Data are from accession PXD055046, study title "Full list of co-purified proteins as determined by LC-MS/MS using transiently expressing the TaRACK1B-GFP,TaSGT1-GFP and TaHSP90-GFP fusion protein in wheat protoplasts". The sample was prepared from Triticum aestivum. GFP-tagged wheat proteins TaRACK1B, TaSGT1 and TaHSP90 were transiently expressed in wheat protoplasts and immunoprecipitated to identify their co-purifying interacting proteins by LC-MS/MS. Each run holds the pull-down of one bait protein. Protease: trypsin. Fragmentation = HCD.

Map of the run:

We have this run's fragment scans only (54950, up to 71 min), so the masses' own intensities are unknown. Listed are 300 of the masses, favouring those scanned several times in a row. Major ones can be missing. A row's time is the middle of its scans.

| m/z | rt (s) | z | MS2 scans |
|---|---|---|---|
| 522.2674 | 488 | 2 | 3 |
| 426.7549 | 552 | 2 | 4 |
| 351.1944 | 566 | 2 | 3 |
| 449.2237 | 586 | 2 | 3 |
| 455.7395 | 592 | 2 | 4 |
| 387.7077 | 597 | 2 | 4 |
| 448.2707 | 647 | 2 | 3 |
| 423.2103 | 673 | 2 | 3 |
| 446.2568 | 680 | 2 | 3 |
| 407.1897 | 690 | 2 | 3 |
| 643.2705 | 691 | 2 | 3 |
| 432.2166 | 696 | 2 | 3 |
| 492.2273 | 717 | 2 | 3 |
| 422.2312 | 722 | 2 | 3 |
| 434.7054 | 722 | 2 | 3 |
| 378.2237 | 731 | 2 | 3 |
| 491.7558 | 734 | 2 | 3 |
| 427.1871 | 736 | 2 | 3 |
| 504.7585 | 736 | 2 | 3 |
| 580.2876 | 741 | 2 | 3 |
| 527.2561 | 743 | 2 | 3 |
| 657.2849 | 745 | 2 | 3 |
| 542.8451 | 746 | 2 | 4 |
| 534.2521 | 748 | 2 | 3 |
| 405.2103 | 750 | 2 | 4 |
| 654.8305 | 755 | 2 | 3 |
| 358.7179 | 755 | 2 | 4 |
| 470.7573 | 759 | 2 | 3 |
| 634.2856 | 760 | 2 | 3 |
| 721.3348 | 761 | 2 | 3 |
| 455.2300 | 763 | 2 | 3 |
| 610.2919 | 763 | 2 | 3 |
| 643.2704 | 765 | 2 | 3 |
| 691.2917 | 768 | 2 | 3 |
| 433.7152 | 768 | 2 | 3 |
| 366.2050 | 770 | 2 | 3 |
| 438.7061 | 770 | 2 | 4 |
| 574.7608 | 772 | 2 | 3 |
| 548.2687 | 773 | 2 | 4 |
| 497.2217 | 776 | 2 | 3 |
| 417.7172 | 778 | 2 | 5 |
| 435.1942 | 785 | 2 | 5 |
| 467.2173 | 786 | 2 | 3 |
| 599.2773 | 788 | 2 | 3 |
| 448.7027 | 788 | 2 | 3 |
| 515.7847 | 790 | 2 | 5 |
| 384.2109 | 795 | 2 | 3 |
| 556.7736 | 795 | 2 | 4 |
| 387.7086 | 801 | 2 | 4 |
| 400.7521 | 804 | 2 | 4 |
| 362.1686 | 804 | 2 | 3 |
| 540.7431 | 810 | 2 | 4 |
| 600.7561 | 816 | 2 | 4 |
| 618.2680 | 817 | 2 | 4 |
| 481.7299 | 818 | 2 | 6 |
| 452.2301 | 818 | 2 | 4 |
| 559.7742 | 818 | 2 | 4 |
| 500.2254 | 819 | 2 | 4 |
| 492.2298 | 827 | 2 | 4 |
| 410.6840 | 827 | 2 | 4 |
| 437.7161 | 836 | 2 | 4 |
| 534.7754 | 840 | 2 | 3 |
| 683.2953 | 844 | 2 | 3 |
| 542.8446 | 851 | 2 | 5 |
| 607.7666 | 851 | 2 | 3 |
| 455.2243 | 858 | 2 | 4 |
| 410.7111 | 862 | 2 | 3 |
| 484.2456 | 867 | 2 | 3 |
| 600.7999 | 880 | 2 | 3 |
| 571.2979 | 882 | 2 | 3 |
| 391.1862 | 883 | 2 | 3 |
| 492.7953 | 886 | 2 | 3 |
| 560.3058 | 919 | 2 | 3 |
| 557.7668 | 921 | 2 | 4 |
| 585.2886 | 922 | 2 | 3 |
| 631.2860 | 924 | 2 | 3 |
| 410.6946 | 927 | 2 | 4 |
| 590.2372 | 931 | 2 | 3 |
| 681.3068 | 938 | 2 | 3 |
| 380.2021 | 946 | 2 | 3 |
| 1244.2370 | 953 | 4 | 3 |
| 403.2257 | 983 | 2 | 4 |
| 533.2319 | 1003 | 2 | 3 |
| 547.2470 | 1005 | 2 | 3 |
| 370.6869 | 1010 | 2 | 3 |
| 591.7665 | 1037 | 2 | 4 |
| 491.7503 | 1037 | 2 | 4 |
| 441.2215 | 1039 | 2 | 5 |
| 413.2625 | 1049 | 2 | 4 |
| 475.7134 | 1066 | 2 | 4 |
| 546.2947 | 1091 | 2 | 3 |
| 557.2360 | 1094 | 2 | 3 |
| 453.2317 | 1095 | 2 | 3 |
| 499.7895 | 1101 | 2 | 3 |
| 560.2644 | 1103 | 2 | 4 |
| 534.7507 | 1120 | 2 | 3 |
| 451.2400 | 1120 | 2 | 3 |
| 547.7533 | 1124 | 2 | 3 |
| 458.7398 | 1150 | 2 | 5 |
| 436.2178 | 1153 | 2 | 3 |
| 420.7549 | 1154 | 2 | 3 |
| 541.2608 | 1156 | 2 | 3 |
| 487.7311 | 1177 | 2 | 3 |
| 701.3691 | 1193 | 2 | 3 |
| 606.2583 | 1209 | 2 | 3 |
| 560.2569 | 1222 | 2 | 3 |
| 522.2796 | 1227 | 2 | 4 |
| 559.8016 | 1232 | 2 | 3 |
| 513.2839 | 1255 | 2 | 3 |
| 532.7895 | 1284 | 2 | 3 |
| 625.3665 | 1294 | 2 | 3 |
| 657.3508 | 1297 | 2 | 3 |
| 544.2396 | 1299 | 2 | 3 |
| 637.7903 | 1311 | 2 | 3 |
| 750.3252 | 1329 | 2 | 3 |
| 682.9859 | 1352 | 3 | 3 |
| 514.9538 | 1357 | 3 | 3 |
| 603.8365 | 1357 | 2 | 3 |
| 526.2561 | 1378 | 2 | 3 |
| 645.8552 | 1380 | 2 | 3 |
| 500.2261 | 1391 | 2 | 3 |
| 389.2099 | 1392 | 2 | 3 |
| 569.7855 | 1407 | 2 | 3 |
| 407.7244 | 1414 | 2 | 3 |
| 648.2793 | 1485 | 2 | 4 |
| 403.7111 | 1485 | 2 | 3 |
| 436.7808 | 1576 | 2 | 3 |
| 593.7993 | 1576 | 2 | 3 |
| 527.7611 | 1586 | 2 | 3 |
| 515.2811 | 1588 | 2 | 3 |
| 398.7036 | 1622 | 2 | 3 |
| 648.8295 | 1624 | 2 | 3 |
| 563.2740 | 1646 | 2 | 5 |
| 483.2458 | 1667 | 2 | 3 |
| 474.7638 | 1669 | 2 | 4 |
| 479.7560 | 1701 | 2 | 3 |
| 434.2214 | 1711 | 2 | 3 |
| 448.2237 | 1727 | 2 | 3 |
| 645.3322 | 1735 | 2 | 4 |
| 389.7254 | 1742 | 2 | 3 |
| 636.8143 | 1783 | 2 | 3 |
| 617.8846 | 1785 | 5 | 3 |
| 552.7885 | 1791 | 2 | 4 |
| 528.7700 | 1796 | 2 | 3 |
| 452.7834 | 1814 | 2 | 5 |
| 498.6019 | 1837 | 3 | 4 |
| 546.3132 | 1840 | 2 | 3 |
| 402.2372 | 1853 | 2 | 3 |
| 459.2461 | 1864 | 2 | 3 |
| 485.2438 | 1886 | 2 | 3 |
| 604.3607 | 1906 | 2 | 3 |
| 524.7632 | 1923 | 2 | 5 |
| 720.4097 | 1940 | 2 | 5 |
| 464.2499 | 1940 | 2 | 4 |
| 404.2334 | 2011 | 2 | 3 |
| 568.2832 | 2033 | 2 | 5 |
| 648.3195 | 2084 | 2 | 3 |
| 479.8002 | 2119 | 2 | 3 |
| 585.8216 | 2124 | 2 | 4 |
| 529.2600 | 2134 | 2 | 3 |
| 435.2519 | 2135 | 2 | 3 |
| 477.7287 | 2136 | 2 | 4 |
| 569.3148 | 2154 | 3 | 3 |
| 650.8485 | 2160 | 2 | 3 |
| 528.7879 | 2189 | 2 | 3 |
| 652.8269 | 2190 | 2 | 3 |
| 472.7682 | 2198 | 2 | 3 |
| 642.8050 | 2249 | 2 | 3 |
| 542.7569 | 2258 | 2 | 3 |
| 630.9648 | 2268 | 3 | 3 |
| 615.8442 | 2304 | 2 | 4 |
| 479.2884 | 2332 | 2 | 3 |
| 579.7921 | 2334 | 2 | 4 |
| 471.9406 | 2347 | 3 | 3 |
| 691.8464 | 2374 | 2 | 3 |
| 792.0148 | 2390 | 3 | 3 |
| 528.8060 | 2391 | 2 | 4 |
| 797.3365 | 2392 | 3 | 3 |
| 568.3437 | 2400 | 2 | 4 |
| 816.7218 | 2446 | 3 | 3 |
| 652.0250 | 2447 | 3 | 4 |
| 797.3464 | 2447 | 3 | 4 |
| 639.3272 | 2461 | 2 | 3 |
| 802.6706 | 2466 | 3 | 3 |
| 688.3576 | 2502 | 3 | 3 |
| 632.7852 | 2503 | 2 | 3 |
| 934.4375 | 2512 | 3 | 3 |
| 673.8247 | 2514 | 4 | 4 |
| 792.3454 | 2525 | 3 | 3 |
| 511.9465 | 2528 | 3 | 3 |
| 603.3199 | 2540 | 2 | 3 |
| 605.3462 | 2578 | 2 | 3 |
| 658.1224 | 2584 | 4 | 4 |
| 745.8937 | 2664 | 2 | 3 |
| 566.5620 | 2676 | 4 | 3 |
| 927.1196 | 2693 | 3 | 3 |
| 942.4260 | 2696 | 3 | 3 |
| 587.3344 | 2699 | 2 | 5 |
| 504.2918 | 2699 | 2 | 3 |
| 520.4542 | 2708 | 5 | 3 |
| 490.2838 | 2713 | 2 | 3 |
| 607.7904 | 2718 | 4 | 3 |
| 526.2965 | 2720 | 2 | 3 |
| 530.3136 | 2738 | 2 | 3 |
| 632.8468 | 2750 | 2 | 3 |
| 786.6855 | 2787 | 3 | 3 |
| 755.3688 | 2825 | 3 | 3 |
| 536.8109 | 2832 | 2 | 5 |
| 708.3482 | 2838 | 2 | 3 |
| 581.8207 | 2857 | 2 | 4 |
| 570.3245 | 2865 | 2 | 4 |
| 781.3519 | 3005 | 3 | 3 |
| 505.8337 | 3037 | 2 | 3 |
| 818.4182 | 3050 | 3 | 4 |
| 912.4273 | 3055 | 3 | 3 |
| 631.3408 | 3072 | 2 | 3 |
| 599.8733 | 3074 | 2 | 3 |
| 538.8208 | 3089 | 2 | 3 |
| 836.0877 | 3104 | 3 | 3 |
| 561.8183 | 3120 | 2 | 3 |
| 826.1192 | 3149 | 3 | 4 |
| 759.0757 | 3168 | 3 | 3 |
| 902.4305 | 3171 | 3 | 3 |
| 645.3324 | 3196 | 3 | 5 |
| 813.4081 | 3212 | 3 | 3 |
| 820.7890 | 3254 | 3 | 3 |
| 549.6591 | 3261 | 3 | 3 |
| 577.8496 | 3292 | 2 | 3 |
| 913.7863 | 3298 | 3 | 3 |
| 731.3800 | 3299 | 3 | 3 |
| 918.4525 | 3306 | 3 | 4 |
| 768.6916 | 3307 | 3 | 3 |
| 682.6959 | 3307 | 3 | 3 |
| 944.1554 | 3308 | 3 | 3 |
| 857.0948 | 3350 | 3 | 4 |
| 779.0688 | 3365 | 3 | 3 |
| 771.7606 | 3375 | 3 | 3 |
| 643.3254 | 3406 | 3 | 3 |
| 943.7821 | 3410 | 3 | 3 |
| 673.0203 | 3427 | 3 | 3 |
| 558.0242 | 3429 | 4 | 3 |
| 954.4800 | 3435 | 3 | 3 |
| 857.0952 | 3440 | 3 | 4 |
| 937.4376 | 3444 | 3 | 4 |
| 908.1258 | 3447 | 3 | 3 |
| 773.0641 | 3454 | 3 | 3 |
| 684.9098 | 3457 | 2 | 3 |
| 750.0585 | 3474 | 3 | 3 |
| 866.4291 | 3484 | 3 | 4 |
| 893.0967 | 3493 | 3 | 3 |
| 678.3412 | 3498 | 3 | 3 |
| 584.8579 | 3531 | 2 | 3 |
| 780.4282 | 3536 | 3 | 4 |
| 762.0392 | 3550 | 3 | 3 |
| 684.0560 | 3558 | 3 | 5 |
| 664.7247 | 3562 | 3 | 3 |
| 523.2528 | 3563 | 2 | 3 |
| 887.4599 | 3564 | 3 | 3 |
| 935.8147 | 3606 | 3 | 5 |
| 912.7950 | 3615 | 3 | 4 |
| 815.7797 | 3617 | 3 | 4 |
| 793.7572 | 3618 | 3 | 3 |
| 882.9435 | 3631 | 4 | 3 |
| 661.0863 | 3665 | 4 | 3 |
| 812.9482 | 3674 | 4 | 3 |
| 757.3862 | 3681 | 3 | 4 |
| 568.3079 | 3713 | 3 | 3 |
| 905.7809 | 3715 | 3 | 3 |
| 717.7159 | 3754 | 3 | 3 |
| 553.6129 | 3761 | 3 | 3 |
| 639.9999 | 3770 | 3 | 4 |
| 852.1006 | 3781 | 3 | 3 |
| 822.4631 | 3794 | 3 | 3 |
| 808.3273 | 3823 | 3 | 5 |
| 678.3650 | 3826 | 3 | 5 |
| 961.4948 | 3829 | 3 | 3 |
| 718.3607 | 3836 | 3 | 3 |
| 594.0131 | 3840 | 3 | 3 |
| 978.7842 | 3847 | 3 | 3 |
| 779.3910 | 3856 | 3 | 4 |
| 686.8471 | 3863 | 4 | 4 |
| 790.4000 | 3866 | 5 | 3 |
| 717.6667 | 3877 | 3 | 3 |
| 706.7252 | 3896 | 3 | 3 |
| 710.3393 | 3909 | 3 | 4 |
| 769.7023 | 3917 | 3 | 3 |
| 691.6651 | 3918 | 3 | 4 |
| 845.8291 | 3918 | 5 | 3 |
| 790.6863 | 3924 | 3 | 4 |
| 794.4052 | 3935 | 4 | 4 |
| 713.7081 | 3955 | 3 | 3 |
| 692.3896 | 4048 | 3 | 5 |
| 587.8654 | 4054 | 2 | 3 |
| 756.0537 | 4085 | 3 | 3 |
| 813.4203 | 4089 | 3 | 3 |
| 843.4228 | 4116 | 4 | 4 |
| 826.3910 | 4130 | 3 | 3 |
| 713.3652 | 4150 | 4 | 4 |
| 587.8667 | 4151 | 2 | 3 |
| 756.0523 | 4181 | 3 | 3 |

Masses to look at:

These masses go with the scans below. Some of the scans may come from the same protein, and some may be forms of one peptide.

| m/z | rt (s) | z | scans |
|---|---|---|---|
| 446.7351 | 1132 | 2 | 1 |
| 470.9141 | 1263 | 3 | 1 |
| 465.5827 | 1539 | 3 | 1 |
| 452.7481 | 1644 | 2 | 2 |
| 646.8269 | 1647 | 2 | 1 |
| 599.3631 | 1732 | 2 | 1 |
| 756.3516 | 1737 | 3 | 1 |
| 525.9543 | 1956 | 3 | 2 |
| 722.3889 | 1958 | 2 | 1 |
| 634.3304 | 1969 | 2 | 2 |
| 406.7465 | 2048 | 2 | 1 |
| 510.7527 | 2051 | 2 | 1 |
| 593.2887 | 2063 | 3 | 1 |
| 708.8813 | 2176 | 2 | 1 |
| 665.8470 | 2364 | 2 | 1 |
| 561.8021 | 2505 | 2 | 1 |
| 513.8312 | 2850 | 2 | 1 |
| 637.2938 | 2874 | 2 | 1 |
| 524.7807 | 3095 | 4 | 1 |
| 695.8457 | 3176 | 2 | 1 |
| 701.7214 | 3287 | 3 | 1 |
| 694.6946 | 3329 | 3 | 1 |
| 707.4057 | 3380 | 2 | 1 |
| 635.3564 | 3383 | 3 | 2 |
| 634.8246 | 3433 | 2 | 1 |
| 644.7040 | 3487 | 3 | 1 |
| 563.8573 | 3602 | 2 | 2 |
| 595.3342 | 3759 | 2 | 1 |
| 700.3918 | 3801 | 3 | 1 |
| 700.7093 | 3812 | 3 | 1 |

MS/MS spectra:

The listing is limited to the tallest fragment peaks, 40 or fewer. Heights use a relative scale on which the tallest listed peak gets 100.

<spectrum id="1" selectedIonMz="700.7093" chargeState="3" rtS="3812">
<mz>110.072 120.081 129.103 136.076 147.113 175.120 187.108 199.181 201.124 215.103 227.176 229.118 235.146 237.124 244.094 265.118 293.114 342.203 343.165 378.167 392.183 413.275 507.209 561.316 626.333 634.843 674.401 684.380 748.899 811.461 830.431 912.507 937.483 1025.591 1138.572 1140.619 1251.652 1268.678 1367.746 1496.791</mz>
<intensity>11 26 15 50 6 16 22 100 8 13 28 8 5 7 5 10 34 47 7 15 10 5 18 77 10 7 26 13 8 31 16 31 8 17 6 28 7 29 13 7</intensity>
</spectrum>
Proposed sequence: LIDVYEVQDLTHLPFAAR, probability 99%
Source protein: a variant or close relative of ACT domain-containing protein (CFC21_083607, A0A9R1I8Z8)
Fragment annotation:
y_1: 175.120
y_5: 561.316
y_6: 674.401
y_7: 811.461
y_8: 912.507
y_9: 1025.591
y_10: 1140.619
y_11: 1268.678
y_11^2+: 634.843
y_12: 1367.746
y_12^2+: 684.380
y_13: 1496.791
y_13^2+: 748.899
y_14^2+: 830.431
y_16^2+: 937.483
b_2: 227.176
b_3: 342.203
y_11-17: 1251.652
y_11-17^2+: 626.333
a_2: 199.181
internal-DV-28: 187.108
internal-ID-28: 201.124
internal-DV: 215.103
internal-ID: 229.118
internal-QD: 244.094
internal-YE-28: 265.118
internal-YE: 293.114
internal-VQD: 343.165
internal-DVY: 378.167
internal-VYE: 392.183
internal-DVYE: 507.209
immonium H: 110.072
immonium F: 120.081
immonium Y: 136.076

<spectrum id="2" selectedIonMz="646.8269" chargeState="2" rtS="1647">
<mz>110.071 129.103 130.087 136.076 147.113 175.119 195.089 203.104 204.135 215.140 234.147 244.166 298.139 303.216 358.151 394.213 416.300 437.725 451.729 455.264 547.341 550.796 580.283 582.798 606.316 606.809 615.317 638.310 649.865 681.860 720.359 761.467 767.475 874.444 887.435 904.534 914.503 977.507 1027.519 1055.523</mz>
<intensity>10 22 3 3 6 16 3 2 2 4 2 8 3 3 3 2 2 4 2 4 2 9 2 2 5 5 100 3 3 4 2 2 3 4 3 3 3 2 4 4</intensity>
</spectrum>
Proposed sequence: VSELQQQFEGK, probability 90%
Source protein: alpha,alpha-trehalose-phosphate synthase (UDP-forming) (CFC21_042181, A0A9R1FKZ5)
Fragment annotation:
y_1: 147.113
y_2: 204.135
y_8: 977.507
y_1-18: 129.103
y_1-17: 130.087
b_3-18: 298.139
precursor-17^2+: 638.310

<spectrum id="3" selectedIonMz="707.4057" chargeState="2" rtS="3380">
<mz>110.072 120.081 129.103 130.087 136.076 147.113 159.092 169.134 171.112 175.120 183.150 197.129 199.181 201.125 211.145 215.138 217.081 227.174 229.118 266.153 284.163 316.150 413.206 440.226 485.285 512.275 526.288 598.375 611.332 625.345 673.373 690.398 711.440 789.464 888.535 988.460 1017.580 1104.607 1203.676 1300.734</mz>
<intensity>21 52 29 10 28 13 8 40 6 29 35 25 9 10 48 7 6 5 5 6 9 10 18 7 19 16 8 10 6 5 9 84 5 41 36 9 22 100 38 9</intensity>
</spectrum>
Proposed sequence: LPVSEVVPFSALR, probability 99%
Source protein: Ribosomal L1 domain-containing protein 1 (LOC123071627, A0A9R1JW98)
Fragment annotation:
y_1: 175.120
y_6: 690.398
y_7: 789.464
y_8: 888.535
y_9: 1017.580
y_10: 1104.607
y_11: 1203.676
y_12: 1300.734
b_2: 211.145
b_5: 526.288
y_6-17: 673.373
a_2: 183.150
internal-PV-28: 169.134
internal-PV: 197.129
internal-EV-28: 201.125
internal-SE: 217.081
internal-EV: 229.118
internal-PVS-18: 266.153
internal-PVS: 284.163
internal-VSE: 316.150
internal-PVSE: 413.206
internal-PVSEV: 512.275
immonium F: 120.081

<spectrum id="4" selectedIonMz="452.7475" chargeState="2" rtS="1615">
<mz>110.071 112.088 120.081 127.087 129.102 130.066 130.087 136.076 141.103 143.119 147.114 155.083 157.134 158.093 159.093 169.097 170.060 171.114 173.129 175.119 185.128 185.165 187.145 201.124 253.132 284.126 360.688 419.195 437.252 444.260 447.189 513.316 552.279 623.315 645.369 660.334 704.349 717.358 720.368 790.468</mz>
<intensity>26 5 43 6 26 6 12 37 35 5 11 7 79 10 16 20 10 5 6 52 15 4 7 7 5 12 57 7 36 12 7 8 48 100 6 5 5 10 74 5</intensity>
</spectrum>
Proposed sequence: AIPADYVR, probability 99%
Source protein: Nucleotidyl transferase domain-containing protein (CFC21_062582, A0A9R1KIB4)
Fragment annotation:
y_1: 175.119
y_3: 437.252
y_4: 552.279
y_5: 623.315
y_6: 720.368
y_6^2+: 360.688
b_2: 185.128
y_1-17: 158.093
a_2: 157.134
internal-PA-28: 141.103
internal-PA: 169.097
internal-PAD: 284.126
internal-PADY: 447.189
immonium R-17: 112.088
immonium Y: 136.076

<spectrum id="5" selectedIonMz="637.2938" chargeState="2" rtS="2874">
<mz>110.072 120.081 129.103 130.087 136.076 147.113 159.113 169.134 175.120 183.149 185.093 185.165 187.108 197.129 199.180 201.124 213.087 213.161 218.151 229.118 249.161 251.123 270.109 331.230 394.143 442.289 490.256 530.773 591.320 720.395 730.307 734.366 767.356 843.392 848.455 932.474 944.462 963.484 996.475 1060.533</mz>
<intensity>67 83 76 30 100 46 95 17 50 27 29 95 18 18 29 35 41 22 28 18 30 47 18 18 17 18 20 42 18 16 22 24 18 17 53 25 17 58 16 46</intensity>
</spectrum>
Proposed sequence: MFDITFENEK, probability 60%
Source protein: proline--tRNA ligase (CFC21_047562, A0A9R1FYU0), if the peptide is right
Fragment annotation:
y_1: 147.113
y_6: 767.356
b_3: 394.143
y_1-18: 129.103
y_1-17: 130.087
a_2: 251.123
immonium F: 120.081
Probable co-eluting peptide: VLPDGSLMEIAK/2 at m/z 636.85, with b_2 213.161, y_2 218.151, y_5 591.320, y_8 848.455, y_9 963.484, y_10 1060.533

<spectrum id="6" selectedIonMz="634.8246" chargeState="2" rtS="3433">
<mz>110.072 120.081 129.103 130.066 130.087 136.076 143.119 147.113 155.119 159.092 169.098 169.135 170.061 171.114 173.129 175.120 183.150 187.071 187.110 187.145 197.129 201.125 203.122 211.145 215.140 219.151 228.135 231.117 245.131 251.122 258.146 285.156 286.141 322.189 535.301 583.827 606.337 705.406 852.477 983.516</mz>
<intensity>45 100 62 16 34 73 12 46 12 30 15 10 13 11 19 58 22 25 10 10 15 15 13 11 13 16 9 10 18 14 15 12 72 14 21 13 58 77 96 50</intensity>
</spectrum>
Proposed sequence: ADVMFVANVFR, probability 99%
Source protein: ACT domain-containing protein (CFC21_083607, A0A9R1I8Z8)
Fragment annotation:
y_1: 175.120
y_2: 322.189
y_4: 535.301
y_5: 606.337
y_6: 705.406
y_7: 852.477
y_8: 983.516
b_2: 187.071
b_3: 286.141
a_3: 258.146
internal-VA-28: 143.119
internal-VA: 171.114
internal-VM-28: 203.122
internal-VM: 231.117
internal-VAN: 285.156
immonium F: 120.081

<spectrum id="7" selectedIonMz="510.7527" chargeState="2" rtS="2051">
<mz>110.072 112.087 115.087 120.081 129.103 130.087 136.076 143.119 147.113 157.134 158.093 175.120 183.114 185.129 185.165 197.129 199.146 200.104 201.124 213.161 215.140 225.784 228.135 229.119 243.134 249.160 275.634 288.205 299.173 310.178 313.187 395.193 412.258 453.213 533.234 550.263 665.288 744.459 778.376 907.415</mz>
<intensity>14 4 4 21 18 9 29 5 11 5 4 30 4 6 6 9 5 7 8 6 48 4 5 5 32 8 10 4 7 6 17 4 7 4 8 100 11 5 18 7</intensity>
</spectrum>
Proposed sequence: LEIDPYDR, probability 99%
Source protein: Photosystem I assembly protein Ycf3 (ycf3, P58257)
Fragment annotation:
y_1: 175.120
y_3: 453.213
y_4: 550.263
y_4^2+: 275.634
y_5: 665.288
y_6: 778.376
y_7: 907.415
b_2: 243.134
y_1-17: 158.093
y_4-17: 533.234
a_2: 215.140
internal-ID-28: 201.124
internal-ID: 229.119
immonium R-17: 112.087
immonium Y: 136.076

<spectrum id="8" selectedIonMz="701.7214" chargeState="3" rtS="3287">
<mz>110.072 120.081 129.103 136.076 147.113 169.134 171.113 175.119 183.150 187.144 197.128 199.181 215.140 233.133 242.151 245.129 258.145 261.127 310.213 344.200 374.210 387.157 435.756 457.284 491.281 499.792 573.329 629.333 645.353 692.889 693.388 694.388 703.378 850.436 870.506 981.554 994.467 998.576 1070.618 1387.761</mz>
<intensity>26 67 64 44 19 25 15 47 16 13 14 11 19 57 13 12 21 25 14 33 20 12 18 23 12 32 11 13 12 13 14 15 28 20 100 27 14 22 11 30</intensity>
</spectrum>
Proposed sequence: M[+15.9949]IITLQPGYSIPLLDREK, probability 90%
Source protein: 50S ribosomal protein L23, chloroplastic (CFC21_097929, A0A9R1LVX4)
Fragment annotation:
y_1: 147.113
y_7: 870.506
y_7^2+: 435.756
y_9: 1070.618
y_12: 1387.761
y_12^2+: 694.388
b_2: 261.127
b_3: 374.210
y_1-18: 129.103
y_2-18: 258.145
b_2-64: 197.128
b_3-64: 310.213
a_2: 233.133
immonium Y: 136.076

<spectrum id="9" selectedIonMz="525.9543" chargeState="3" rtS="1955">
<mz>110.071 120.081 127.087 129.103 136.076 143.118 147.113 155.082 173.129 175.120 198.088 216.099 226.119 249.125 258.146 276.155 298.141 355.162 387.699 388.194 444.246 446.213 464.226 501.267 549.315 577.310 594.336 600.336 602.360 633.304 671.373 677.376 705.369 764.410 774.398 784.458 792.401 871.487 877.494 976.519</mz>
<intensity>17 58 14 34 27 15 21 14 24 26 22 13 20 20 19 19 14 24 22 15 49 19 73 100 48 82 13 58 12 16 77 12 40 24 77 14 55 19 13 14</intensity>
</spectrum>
Proposed sequence: RGYSIQSLAVGPAEK, probability 99%
Source protein: ACT domain-containing protein (CFC21_083607, A0A9R1I8Z8)
Fragment annotation:
y_1: 147.113
y_2: 276.155
y_4: 444.246
y_5: 501.267
y_6: 600.336
y_7: 671.373
y_8: 784.458
y_9: 871.487
b_4: 464.226
b_5: 577.310
b_6: 705.369
b_7: 792.401
b_9: 976.519
y_1-18: 129.103
y_2-18: 258.146
b_4-18: 446.213
b_7-18: 774.398
b_7-18^2+: 387.699
b_7-17^2+: 388.194
a_5: 549.315
a_6: 677.376
a_7: 764.410
internal-GP-28: 127.087
internal-GP: 155.082
internal-QS-18: 198.088
internal-QS: 216.099
internal-GPA: 226.119
internal-PAE: 298.141
internal-GPAE: 355.162
immonium Y: 136.076

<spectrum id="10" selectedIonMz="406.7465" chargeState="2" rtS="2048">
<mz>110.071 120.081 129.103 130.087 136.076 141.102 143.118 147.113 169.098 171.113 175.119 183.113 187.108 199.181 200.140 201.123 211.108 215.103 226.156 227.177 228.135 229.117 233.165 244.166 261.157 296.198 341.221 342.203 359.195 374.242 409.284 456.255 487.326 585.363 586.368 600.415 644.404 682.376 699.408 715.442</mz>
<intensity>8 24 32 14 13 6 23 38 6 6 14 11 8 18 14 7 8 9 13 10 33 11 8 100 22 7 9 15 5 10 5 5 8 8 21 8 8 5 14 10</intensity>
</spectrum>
Proposed sequence: INLLDPK, probability 90%
Source protein: tryptophan--tRNA ligase (CFC21_036034, A0A9R1F8N9)
Fragment annotation:
y_1: 147.113
y_2: 244.166
y_3: 359.195
y_5: 585.363
y_6: 699.408
b_2: 228.135
b_3: 341.221
y_1-18: 129.103
y_1-17: 130.087
y_2-18: 226.156
y_6-17: 682.376
b_2-17: 211.108
a_2: 200.140
internal-LL-28: 199.181
internal-LD-28: 201.123
internal-LL: 227.177
internal-LD: 229.117
internal-LLD: 342.203

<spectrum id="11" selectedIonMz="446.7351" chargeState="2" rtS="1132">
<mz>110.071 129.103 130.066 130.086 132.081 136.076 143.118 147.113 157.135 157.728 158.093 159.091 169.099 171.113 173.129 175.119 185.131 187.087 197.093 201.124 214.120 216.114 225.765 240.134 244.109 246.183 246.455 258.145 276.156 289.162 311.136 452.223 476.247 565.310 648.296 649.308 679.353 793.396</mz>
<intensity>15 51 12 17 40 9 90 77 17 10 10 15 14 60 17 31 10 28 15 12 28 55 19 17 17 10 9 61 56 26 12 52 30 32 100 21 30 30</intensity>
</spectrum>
Proposed sequence: VNNLYGGR, probability 98%
Source protein: tryptophan--tRNA ligase (CFC21_036034, A0A9R1F8N9)
Fragment annotation:
y_1: 175.119
y_3: 289.162
y_4: 452.223
y_5: 565.310
y_6: 679.353
y_7: 793.396
b_2: 214.120
y_1-17: 158.093
b_2-17: 197.093
b_3-17: 311.136
immonium Y: 136.076

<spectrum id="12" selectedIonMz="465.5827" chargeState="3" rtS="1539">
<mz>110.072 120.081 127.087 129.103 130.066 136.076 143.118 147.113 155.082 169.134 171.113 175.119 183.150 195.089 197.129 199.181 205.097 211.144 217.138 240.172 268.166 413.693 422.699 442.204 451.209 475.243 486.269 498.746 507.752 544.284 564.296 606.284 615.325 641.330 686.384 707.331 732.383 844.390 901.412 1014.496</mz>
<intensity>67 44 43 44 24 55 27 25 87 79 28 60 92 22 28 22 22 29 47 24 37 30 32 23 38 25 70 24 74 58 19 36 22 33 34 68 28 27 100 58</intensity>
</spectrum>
Proposed sequence: IGPILGHTMHYR, probability 50% or IGPLLGHTMHYR, probability 50%
I/L variants: identical fragment masses.
Source protein: 50S ribosomal protein L23, chloroplastic (CFC21_097929, A0A9R1LVX4)
Fragment annotation for the leading candidate:
y_1: 175.119
y_3: 475.243
y_4: 606.284
y_5: 707.331
y_6: 844.390
y_6^2+: 422.699
y_7: 901.412
y_7^2+: 451.209
y_8: 1014.496
y_8^2+: 507.752
y_9^2+: 564.296
y_11^2+: 641.330
b_2: 171.113
b_3: 268.166
y_6-18^2+: 413.693
y_7-18^2+: 442.204
y_8-18^2+: 498.746
a_2: 143.118
a_3: 240.172
internal-GP-28: 127.087
internal-GP: 155.082
internal-PI-28: 183.150
internal-GH: 195.089
internal-PI: 211.144
immonium H: 110.072
immonium Y: 136.076

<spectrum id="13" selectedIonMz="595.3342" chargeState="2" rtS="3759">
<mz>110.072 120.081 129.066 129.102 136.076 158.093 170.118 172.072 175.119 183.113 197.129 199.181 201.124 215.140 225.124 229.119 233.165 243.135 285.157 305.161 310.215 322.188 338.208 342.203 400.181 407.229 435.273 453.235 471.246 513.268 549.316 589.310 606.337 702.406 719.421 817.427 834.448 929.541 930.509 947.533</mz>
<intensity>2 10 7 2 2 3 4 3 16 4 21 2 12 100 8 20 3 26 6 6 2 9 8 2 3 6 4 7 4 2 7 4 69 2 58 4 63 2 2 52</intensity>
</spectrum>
Proposed sequence: EILDIGNIFR, probability 99%
Source protein: ACT domain-containing protein (CFC21_083607, A0A9R1I8Z8)
Fragment annotation:
y_1: 175.119
y_2: 322.188
y_3: 435.273
y_4: 549.316
y_5: 606.337
y_6: 719.421
y_7: 834.448
y_8: 947.533
b_2: 243.135
b_4: 471.246
y_1-17: 158.093
y_2-17: 305.161
y_5-17: 589.310
y_7-17: 817.427
y_8-17: 930.509
b_2-18: 225.124
b_3-18: 338.208
b_4-18: 453.235
a_2: 215.140
internal-GN: 172.072
internal-LD-28: 201.124
internal-LD: 229.119
internal-IGN: 285.157
internal-ILD: 342.203
internal-DIGN: 400.181
immonium F: 120.081

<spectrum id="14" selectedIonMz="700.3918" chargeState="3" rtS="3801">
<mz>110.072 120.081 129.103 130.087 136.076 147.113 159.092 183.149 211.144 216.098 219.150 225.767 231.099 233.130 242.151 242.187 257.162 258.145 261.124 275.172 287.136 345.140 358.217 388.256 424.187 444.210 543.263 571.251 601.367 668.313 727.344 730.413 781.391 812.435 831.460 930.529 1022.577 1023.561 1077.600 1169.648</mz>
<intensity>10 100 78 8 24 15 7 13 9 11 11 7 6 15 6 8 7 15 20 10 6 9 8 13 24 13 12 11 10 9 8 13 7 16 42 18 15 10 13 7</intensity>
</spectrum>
Proposed sequence: LKPYYFPLFVTENVLQK, probability 99%
Source protein: proline--tRNA ligase (CFC21_047562, A0A9R1FYU0)
Fragment annotation:
y_1: 147.113
y_2: 275.172
y_3: 388.256
y_5: 601.367
y_6: 730.413
y_7: 831.460
y_8: 930.529
y_9: 1077.600
b_2: 242.187
b_6: 812.435
b_8: 1022.577
b_9: 1169.648
y_1-18: 129.103
y_1-17: 130.087
y_2-18: 257.162
y_2-17: 258.145
internal-PL-28: 183.149
internal-PL: 211.144
internal-TE: 231.099
internal-PY-28: 233.130
internal-LQ: 242.151
internal-PY: 261.124
internal-TEN: 345.140
internal-PYY: 424.187
internal-VTEN: 444.210
internal-PYYFP: 668.313
internal-PYYFPL: 781.391
immonium F: 120.081
immonium Y: 136.076

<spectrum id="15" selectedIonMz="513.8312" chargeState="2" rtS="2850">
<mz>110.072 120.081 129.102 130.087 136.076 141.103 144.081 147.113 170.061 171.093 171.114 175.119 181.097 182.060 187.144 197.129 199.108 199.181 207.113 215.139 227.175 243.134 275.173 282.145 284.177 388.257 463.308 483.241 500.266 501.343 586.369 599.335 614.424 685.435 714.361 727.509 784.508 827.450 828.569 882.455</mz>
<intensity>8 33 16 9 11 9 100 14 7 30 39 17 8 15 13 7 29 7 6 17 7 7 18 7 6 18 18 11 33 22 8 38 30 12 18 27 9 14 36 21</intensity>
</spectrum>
Proposed sequence: TPTLLLLGAK, probability 75%
Fragment annotation:
y_1: 147.113
y_3: 275.173
y_4: 388.257
y_5: 501.343
y_6: 614.424
y_7: 727.509
y_9^2+: 463.308
b_2: 199.108
y_1-18: 129.102
y_1-17: 130.087
b_2-18: 181.097
b_3-18: 282.145
a_2: 171.114

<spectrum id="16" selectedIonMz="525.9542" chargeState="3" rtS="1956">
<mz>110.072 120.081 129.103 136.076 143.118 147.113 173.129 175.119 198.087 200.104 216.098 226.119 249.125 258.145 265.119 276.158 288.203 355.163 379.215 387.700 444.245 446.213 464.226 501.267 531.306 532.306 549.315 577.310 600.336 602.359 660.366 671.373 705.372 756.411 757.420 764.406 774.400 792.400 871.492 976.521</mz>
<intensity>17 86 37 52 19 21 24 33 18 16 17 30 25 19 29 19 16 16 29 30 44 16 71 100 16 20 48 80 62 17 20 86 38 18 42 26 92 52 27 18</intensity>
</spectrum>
The same precursor as scan 9 and at about the same time. Shared peaks include scan 9's b_9, y_1, y_2, y_4, y_5, y_6, y_7 and y_9.
Proposed sequence: RGYSIQSLAVGPAEK, probability 99%
Source protein: ACT domain-containing protein (CFC21_083607, A0A9R1I8Z8)
Fragment annotation:
y_1: 147.113
y_2: 276.158
y_4: 444.245
y_5: 501.267
y_6: 600.336
y_7: 671.373
y_9: 871.492
b_4: 464.226
b_5: 577.310
b_6: 705.372
b_7: 792.400
b_9: 976.521
y_1-18: 129.103
y_2-18: 258.145
b_4-18: 446.213
b_7-18^2+: 387.700
a_5: 549.315
a_7: 764.406
internal-QS-18: 198.087
internal-QS: 216.098
internal-GPA: 226.119
internal-GPAE: 355.163
immonium Y: 136.076

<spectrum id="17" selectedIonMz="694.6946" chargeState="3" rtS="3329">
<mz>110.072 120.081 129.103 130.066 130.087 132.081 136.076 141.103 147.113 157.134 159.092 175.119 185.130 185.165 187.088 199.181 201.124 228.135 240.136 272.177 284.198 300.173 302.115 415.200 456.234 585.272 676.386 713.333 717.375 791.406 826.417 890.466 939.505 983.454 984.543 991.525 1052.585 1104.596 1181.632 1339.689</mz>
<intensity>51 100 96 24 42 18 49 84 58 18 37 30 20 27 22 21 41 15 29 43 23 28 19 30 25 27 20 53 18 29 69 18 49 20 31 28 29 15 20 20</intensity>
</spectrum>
Proposed sequence: LWDINTGTELLLQEGHSR, probability 99%
Source protein: Pre-mRNA processing factor 4 (PRP4)-like domain-containing protein (CAMPLR22A2D_LOCUS1648, A0A7H4LEK6)
Fragment annotation:
y_1: 175.119
y_4: 456.234
y_5: 585.272
y_6: 713.333
y_7: 826.417
y_8: 939.505
y_9: 1052.585
y_10: 1181.632
y_12: 1339.689
b_2: 300.173
b_3: 415.200
a_2: 272.177
immonium H: 110.072
immonium W: 159.092

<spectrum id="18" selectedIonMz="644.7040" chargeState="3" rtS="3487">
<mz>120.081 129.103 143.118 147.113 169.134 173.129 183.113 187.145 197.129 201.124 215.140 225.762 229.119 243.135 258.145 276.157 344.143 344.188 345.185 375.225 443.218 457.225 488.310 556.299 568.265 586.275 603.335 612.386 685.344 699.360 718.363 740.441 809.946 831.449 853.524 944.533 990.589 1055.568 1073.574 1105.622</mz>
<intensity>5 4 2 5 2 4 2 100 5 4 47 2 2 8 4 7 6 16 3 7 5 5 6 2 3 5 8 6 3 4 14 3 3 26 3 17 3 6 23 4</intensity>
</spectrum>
Proposed sequence: VTLTDALIDHLQPIQVR, probability 90%
Source protein: tryptophan--tRNA ligase (CFC21_036034, A0A9R1F8N9)
Fragment annotation:
y_5: 612.386
y_6: 740.441
y_7: 853.524
y_8: 990.589
y_9: 1105.622
y_14^2+: 809.946
b_2: 201.124
b_2-18: 183.113
a_2: 173.129
Probable co-eluting peptide: TLEILDDLVEK/2 at m/z 644.36, with y_1 147.113, b_2 215.140, y_2 276.157, y_3 375.225, y_4 488.310, y_5 603.335, y_6 718.363, y_7 831.449, y_8 944.533, y_9 1073.574

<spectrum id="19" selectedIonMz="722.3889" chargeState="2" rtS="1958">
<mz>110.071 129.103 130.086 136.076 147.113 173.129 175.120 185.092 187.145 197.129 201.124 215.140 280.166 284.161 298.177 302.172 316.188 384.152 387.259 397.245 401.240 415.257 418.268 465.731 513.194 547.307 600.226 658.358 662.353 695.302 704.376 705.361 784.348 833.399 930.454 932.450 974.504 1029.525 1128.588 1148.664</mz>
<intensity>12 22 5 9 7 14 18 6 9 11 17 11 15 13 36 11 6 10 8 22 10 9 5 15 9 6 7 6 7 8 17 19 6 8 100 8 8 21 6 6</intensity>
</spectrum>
Proposed sequence: ITTVVPGNDESIAK, probability 99%
Source protein: a variant or close relative of ACT domain-containing protein (CFC21_083607, A0A9R1I8Z8)
Fragment annotation:
y_1: 147.113
y_4: 418.268
y_5: 547.307
y_8: 833.399
y_9: 930.454
y_9^2+: 465.731
y_10: 1029.525
y_11: 1128.588
b_2: 215.140
b_3: 316.188
b_4: 415.257
y_1-18: 129.103
y_1-17: 130.086
y_2-17: 201.124
y_4-17: 401.240
b_2-18: 197.129
b_3-18: 298.177
b_4-18: 397.245
a_2: 187.145
a_4: 387.259
internal-TTV-18: 284.161
internal-TTV: 302.172
internal-PGND: 384.152
internal-PGNDE: 513.194
internal-PGNDES: 600.226

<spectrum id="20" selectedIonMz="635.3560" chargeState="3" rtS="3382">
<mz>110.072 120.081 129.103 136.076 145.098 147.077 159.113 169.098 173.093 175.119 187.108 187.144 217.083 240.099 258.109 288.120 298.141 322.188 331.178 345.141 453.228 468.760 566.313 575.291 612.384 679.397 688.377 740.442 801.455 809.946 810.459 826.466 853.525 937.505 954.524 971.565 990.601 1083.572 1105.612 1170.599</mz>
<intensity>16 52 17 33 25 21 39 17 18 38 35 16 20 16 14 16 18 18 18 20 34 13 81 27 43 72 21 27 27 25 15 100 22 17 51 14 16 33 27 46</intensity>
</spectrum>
Proposed sequence: ATLTDALIDHLQPIQVR, probability 99%
Source protein: a variant or close relative of tryptophan--tRNA ligase (CFC21_036034, A0A9R1F8N9)
Fragment annotation:
y_1: 175.119
y_5: 612.384
y_6: 740.442
y_7: 853.525
y_9: 1105.612
y_14^2+: 809.946
b_2: 173.093
a_2: 145.098
internal-TDA: 288.120
immonium H: 110.072

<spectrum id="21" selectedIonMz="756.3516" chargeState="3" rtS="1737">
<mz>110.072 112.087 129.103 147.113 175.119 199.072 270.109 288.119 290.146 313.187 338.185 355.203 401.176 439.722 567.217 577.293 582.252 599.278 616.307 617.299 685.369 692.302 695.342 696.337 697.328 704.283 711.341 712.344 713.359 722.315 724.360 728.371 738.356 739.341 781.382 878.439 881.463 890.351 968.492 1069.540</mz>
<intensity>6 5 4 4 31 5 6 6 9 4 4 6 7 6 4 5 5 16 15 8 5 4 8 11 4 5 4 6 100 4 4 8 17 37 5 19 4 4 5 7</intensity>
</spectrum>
Proposed sequence: ESALVWHHQDADPGFGSSQAK, probability 90%
Source protein: alpha,alpha-trehalose-phosphate synthase (UDP-forming) (CFC21_042181, A0A9R1FKZ5)
Fragment annotation:
y_1: 147.113
y_6: 577.293
y_7: 724.360
y_8: 781.382
y_9: 878.439
y_9^2+: 439.722
b_3: 288.119
y_1-18: 129.103
b_2-18: 199.072
b_3-18: 270.109
immonium H: 110.072

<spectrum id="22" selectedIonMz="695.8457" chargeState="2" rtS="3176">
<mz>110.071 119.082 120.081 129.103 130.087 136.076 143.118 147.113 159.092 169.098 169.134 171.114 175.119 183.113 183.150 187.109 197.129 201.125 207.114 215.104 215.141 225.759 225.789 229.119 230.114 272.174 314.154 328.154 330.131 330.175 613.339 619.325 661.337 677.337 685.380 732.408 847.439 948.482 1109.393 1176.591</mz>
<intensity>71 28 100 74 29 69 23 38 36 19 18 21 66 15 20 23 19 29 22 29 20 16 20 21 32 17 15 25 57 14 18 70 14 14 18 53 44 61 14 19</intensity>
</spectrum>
Proposed sequence: VDDLTDLPFAER, probability 99%
Source protein: ACT domain-containing protein (CFC21_083607, A0A9R1I8Z8)
Fragment annotation:
y_1: 175.119
y_5: 619.325
y_6: 732.408
y_7: 847.439
y_8: 948.482
y_10: 1176.591
b_2: 215.104
b_3: 330.131
a_2: 187.109
immonium F: 120.081

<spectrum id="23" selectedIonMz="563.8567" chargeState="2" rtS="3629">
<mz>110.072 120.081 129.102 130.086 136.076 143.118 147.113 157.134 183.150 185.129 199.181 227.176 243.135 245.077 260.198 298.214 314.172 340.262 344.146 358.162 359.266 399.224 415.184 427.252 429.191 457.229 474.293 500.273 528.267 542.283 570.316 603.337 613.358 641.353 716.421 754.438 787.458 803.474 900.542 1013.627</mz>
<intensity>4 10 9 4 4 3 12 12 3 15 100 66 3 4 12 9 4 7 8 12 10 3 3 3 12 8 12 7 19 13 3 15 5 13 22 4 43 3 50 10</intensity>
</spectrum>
Proposed sequence: ILIAIEDVLK, probability 50% or ILLAIEDVLK, probability 50%
I/L variants: identical fragment masses.
Source protein: Nucleotidyl transferase domain-containing protein (CFC21_062582, A0A9R1KIB4)
Fragment annotation for the leading candidate:
y_1: 147.113
y_2: 260.198
y_3: 359.266
y_4: 474.293
y_5: 603.337
y_6: 716.421
y_7: 787.458
y_8: 900.542
y_9: 1013.627
b_2: 227.176
b_3: 340.262
y_1-18: 129.102
y_1-17: 130.086
a_2: 199.181
internal-IA-28: 157.134
internal-IA: 185.129
internal-IE: 243.135
internal-ED: 245.077
internal-LIA: 298.214
internal-AIE: 314.172
internal-EDV: 344.146
internal-IED: 358.162
internal-IEDV: 457.229

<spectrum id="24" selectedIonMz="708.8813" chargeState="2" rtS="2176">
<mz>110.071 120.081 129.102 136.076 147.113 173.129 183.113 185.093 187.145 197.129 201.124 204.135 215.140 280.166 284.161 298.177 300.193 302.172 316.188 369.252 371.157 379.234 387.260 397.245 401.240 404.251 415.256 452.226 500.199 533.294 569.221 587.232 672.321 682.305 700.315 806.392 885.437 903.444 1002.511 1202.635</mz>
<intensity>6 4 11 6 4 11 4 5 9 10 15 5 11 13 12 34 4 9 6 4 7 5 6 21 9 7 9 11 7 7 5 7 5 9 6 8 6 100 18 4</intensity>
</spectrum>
Proposed sequence: ITTVVPGTDESIGK, probability 99%
Source protein: a variant or close relative of ACT domain-containing protein (CFC21_083607, A0A9R1I8Z8)
Fragment annotation:
y_1: 147.113
y_2: 204.135
y_4: 404.251
y_5: 533.294
y_8: 806.392
y_9: 903.444
y_9^2+: 452.226
y_10: 1002.511
y_12: 1202.635
b_2: 215.140
b_3: 316.188
b_4: 415.256
y_1-18: 129.102
y_3-17: 300.193
y_9-18: 885.437
b_2-18: 197.129
b_3-18: 298.177
b_4-18: 397.245
a_2: 187.145
a_4: 387.260
internal-TV-28: 173.129
internal-TV-18: 183.113
internal-TV: 201.124
internal-TTV-18: 284.161
internal-TTV: 302.172
internal-PGTD: 371.157
internal-TTVV: 401.240
internal-PGTDE: 500.199
internal-PGTDES: 587.232

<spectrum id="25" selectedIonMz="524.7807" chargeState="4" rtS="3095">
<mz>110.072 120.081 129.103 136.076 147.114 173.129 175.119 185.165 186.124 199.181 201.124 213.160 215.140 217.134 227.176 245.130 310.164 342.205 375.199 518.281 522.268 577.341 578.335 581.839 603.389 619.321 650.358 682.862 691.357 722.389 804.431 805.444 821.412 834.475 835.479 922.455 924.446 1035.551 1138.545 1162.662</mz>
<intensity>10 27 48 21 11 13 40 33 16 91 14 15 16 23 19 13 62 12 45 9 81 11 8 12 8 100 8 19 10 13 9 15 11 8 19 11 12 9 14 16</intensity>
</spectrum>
Relative to scan 22, this peptide measures about 705.42 Da heavier. Shared peaks include scan 22's y_1 and y_5. Shifted by that mass: scan 22's b_3 to 1035.551 (b_9 here).
Proposed sequence: LIDVHKVDDLTDLPFAER, probability 99%
Source protein: ACT domain-containing protein (CFC21_083607, A0A9R1I8Z8)
Fragment annotation:
y_1: 175.119
y_3: 375.199
y_4: 522.268
y_5: 619.321
y_5^2+: 310.164
b_2: 227.176
b_3: 342.205
b_5: 578.335
b_9: 1035.551
b_9^2+: 518.281
b_12^2+: 682.862
a_2: 199.181
internal-LT: 215.140
internal-PF-28: 217.134
internal-PF: 245.130
immonium H: 110.072
immonium F: 120.081

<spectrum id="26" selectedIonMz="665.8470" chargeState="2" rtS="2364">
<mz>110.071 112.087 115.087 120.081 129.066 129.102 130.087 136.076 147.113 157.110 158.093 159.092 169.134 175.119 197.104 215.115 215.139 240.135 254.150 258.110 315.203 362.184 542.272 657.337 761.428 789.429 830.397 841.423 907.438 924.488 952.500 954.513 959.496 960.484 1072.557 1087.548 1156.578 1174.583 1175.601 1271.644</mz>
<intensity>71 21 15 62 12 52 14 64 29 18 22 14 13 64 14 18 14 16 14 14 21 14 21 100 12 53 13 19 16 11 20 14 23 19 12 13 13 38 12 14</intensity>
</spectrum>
Proposed sequence: RGYIGLEYFGR, probability 65% or RGYIGIEYFGR, probability 35%
I/L variants: identical fragment masses.
Source protein: alpha,alpha-trehalose-phosphate synthase (UDP-forming) (CFC21_042181, A0A9R1FKZ5)
Fragment annotation for the leading candidate:
y_1: 175.119
y_4: 542.272
y_7: 841.423
y_8: 954.513
y_10: 1174.583
b_7: 789.429
b_8: 952.500
b_10: 1156.578
y_1-18: 157.110
y_1-17: 158.093
y_2-17: 215.115
y_3-17: 362.184
b_2-17: 197.104
a_7: 761.428
precursor-17^2+: 657.337
immonium R-17: 112.087
immonium F: 120.081
immonium Y: 136.076

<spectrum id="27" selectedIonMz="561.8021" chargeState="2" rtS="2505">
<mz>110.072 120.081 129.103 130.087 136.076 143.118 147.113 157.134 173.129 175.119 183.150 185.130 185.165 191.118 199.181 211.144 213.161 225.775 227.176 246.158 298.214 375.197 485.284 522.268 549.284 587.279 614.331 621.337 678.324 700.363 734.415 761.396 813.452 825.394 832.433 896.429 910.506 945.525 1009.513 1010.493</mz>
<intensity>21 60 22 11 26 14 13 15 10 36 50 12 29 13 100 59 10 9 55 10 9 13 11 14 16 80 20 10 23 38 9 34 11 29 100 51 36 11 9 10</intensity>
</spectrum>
Proposed sequence: LLAFENM[+15.9949]LR, probability 99%
Source protein: alpha,alpha-trehalose-phosphate synthase (UDP-forming) (CFC21_042181, A0A9R1FKZ5)
Fragment annotation:
y_1: 175.119
y_4: 549.284
y_5: 678.324
y_6: 825.394
y_7: 896.429
y_8: 1009.513
b_2: 227.176
b_3: 298.214
y_4-64: 485.284
y_5-64: 614.331
y_6-64: 761.396
y_7-64: 832.433
a_2: 199.181
immonium F: 120.081

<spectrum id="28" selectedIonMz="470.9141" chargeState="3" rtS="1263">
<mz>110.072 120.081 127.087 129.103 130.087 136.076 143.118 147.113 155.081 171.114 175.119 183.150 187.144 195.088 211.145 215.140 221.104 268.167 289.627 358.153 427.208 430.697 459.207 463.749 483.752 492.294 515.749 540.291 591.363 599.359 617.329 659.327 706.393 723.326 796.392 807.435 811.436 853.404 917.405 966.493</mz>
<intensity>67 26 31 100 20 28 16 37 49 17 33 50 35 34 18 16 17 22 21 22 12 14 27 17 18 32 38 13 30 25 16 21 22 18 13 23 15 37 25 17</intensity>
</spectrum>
Proposed sequence: IGPILGHTM[+15.9949]HYR, probability 50% or IGPLLGHTM[+15.9949]HYR, probability 50%
I/L variants: identical fragment masses.
Source protein: 50S ribosomal protein L23, chloroplastic (CFC21_097929, A0A9R1LVX4)
Fragment annotation for the leading candidate:
y_1: 175.119
y_5: 723.326
y_6^2+: 430.697
y_7: 917.405
y_7^2+: 459.207
y_8^2+: 515.749
b_2: 171.114
b_3: 268.167
y_5-64: 659.327
y_6-64: 796.392
y_7-64: 853.404
y_7-64^2+: 427.208
y_8-64: 966.493
y_8-64^2+: 483.752
a_2: 143.118
immonium H: 110.072
immonium Y: 136.076

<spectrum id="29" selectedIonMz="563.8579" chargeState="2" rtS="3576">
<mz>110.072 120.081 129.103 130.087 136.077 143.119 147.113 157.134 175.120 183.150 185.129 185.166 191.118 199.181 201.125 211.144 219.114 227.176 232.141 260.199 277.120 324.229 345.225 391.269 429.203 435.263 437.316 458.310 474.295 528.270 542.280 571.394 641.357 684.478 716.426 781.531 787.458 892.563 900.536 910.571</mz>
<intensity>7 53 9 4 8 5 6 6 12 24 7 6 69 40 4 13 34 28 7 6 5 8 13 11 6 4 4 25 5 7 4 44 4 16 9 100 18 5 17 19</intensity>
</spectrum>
Proposed sequence: ILIAIEDVLK, probability 50% or ILLAIEDVLK, probability 50%
I/L variants: identical fragment masses.
Source protein: Nucleotidyl transferase domain-containing protein (CFC21_062582, A0A9R1KIB4)
Fragment annotation for the leading candidate:
y_1: 147.113
y_2: 260.199
y_4: 474.295
y_6: 716.426
y_7: 787.458
y_8: 900.536
b_2: 227.176
y_1-18: 129.103
y_1-17: 130.087
a_2: 199.181
Probable co-eluting peptide: AFEPILLLGR/2 at m/z 564.84, with y_1 175.120, b_2 219.114, y_2 232.141, y_3 345.225, y_4 458.310, y_5 571.394, y_6 684.478, y_7 781.531, y_8 910.571

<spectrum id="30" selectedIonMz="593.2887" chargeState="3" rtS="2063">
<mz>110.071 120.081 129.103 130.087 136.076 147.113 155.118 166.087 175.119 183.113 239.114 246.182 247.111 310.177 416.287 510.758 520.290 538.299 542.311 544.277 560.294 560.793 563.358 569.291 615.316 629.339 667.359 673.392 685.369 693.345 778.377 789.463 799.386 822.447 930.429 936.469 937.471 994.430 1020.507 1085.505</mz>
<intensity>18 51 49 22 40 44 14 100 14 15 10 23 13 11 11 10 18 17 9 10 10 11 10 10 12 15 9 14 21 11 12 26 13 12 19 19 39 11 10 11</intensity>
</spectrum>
Proposed sequence: HTISVFVGDESGM[+15.9949]INR, probability 90%
Source protein: ACT domain-containing protein (CFC21_083607, A0A9R1I8Z8)
Fragment annotation:
y_1: 175.119
y_9: 994.430
b_2: 239.114
b_5: 538.299
b_6: 685.369
y_6-64: 629.339
y_9-64: 930.429
b_5-18: 520.290
b_6-18: 667.359
immonium H: 110.071
immonium F: 120.081

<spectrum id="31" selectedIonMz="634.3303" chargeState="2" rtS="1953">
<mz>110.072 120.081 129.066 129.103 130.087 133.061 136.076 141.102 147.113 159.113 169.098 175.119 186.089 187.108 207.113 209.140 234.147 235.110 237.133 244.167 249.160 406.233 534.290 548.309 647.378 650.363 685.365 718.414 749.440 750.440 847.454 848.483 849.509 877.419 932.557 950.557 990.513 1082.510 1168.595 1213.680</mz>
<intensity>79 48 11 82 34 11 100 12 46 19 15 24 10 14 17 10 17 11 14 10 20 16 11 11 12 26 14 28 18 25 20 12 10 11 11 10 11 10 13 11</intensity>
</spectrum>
Proposed sequence: VSSFEALQSATK, probability 99%
Source protein: Nucleotidyl transferase domain-containing protein (CFC21_062582, A0A9R1KIB4)
Fragment annotation:
y_1: 147.113
y_4: 406.233
y_5: 534.290
y_6: 647.378
y_7: 718.414
y_8: 847.454
y_11: 1168.595
b_2: 187.108
y_1-18: 129.103
y_1-17: 130.087
b_2-18: 169.098
a_2: 159.113
immonium F: 120.081

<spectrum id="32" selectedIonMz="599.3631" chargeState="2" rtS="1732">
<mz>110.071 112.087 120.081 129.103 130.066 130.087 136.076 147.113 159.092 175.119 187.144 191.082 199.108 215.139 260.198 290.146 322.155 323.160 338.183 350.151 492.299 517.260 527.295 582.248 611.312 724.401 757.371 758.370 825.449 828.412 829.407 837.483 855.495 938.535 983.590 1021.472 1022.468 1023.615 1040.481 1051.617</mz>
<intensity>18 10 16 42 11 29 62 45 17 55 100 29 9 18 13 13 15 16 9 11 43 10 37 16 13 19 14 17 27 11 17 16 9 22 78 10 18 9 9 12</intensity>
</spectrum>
Proposed sequence: TLPVREEILK, probability 75%
Source protein: alpha,alpha-trehalose-phosphate synthase (UDP-forming) (CFC21_042181, A0A9R1FKZ5), if the peptide is right
Fragment annotation:
y_1: 147.113
y_2: 260.198
y_8: 983.590
y_8^2+: 492.299
b_2: 215.139
b_7: 825.449
b_8: 938.535
b_9: 1051.617
y_1-18: 129.103
y_1-17: 130.087
a_2: 187.144
a_9: 1023.615
internal-PVREE: 611.312
internal-PVREEI: 724.401
immonium R-17: 112.087

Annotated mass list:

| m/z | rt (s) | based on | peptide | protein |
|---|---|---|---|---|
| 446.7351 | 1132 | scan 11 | VNNLYGGR | tryptophan--tRNA ligase (A0A9R1F8N9) |
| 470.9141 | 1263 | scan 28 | IGPILGHTM[+15.9949]HYR (I or L uncertain) | 50S ribosomal protein L23, chloroplastic (A0A9R1LVX4) |
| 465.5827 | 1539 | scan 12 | IGPILGHTMHYR (I or L uncertain) | 50S ribosomal protein L23, chloroplastic (A0A9R1LVX4) |
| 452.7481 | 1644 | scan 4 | AIPADYVR | Nucleotidyl transferase domain-containing protein (A0A9R1KIB4) |
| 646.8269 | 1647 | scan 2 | VSELQQQFEGK | alpha,alpha-trehalose-phosphate synthase (UDP-forming) (A0A9R1FKZ5) |
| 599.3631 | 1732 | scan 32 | TLPVREEILK (uncertain) | alpha,alpha-trehalose-phosphate synthase (UDP-forming) (A0A9R1FKZ5), if the peptide is right |
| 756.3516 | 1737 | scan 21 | ESALVWHHQDADPGFGSSQAK | alpha,alpha-trehalose-phosphate synthase (UDP-forming) (A0A9R1FKZ5) |
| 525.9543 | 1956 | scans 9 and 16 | RGYSIQSLAVGPAEK | ACT domain-containing protein (A0A9R1I8Z8) |
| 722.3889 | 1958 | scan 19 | ITTVVPGNDESIAK | a variant or close relative of ACT domain-containing protein (A0A9R1I8Z8) |
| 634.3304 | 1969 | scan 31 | VSSFEALQSATK | Nucleotidyl transferase domain-containing protein (A0A9R1KIB4) |
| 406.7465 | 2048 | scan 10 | INLLDPK | tryptophan--tRNA ligase (A0A9R1F8N9) |
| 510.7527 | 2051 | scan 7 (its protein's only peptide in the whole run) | LEIDPYDR | ycf3 (rests on one peptide) |
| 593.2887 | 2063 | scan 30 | HTISVFVGDESGM[+15.9949]INR | ACT domain-containing protein (A0A9R1I8Z8) |
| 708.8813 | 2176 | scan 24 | ITTVVPGTDESIGK | a variant or close relative of ACT domain-containing protein (A0A9R1I8Z8) |
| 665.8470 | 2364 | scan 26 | RGYIGLEYFGR (I or L uncertain) | alpha,alpha-trehalose-phosphate synthase (UDP-forming) (A0A9R1FKZ5) |
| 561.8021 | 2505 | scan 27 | LLAFENM[+15.9949]LR | alpha,alpha-trehalose-phosphate synthase (UDP-forming) (A0A9R1FKZ5) |
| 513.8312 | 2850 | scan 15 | TPTLLLLGAK (uncertain) | - |
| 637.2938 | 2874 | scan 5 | MFDITFENEK (uncertain) | proline--tRNA ligase (A0A9R1FYU0), if the peptide is right |
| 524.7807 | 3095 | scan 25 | LIDVHKVDDLTDLPFAER | ACT domain-containing protein (A0A9R1I8Z8) |
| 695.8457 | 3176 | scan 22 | VDDLTDLPFAER | ACT domain-containing protein (A0A9R1I8Z8) |
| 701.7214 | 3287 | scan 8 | M[+15.9949]IITLQPGYSIPLLDREK | 50S ribosomal protein L23, chloroplastic (A0A9R1LVX4) |
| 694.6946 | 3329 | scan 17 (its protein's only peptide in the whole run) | LWDINTGTELLLQEGHSR | Pre-mRNA processing factor 4 (PRP4)-like domain-containing protein (A0A7H4LEK6) (rests on one peptide) |
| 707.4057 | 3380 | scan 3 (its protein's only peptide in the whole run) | LPVSEVVPFSALR | Ribosomal L1 domain-containing protein 1 (A0A9R1JW98) (rests on one peptide) |
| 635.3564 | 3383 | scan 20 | ATLTDALIDHLQPIQVR | a variant or close relative of tryptophan--tRNA ligase (A0A9R1F8N9) |
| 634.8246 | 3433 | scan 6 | ADVMFVANVFR | ACT domain-containing protein (A0A9R1I8Z8) |
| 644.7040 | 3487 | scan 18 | VTLTDALIDHLQPIQVR | tryptophan--tRNA ligase (A0A9R1F8N9) |
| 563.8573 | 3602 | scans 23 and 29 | ILIAIEDVLK (I or L uncertain) | Nucleotidyl transferase domain-containing protein (A0A9R1KIB4) |
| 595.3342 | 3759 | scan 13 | EILDIGNIFR | ACT domain-containing protein (A0A9R1I8Z8) |
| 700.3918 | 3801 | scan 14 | LKPYYFPLFVTENVLQK | proline--tRNA ligase (A0A9R1FYU0) |
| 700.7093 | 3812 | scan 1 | LIDVYEVQDLTHLPFAAR | a variant or close relative of ACT domain-containing protein (A0A9R1I8Z8) |

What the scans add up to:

- Scans 1, 6, 9, 13, 16, 19, 22, 24, 25 and 30: 9 peptides of ACT domain-containing protein (CFC21_083607, A0A9R1I8Z8) or of its close relatives.
- Scans 2, 21, 26 and 27: 4 peptides of alpha,alpha-trehalose-phosphate synthase (UDP-forming) (CFC21_042181, A0A9R1FKZ5). These scans cover residues 321-331, 360-370, 389-397 and 739-759 of its 913 residues. Scan 32 may belong here too.
- Scans 4, 23, 29 and 31: 3 peptides of Nucleotidyl transferase domain-containing protein (CFC21_062582, A0A9R1KIB4). These scans cover residues 195-204 and 215-234 of its 415 residues.
- Scans 8, 12 and 28: 2 peptides of 50S ribosomal protein L23, chloroplastic (CFC21_097929, A0A9R1LVX4). These scans cover residues 62-73 and 75-92 of its 117 residues.
- Scans 10, 11, 18 and 20: 4 peptides of tryptophan--tRNA ligase (CFC21_036034, A0A9R1F8N9) or of its close relatives.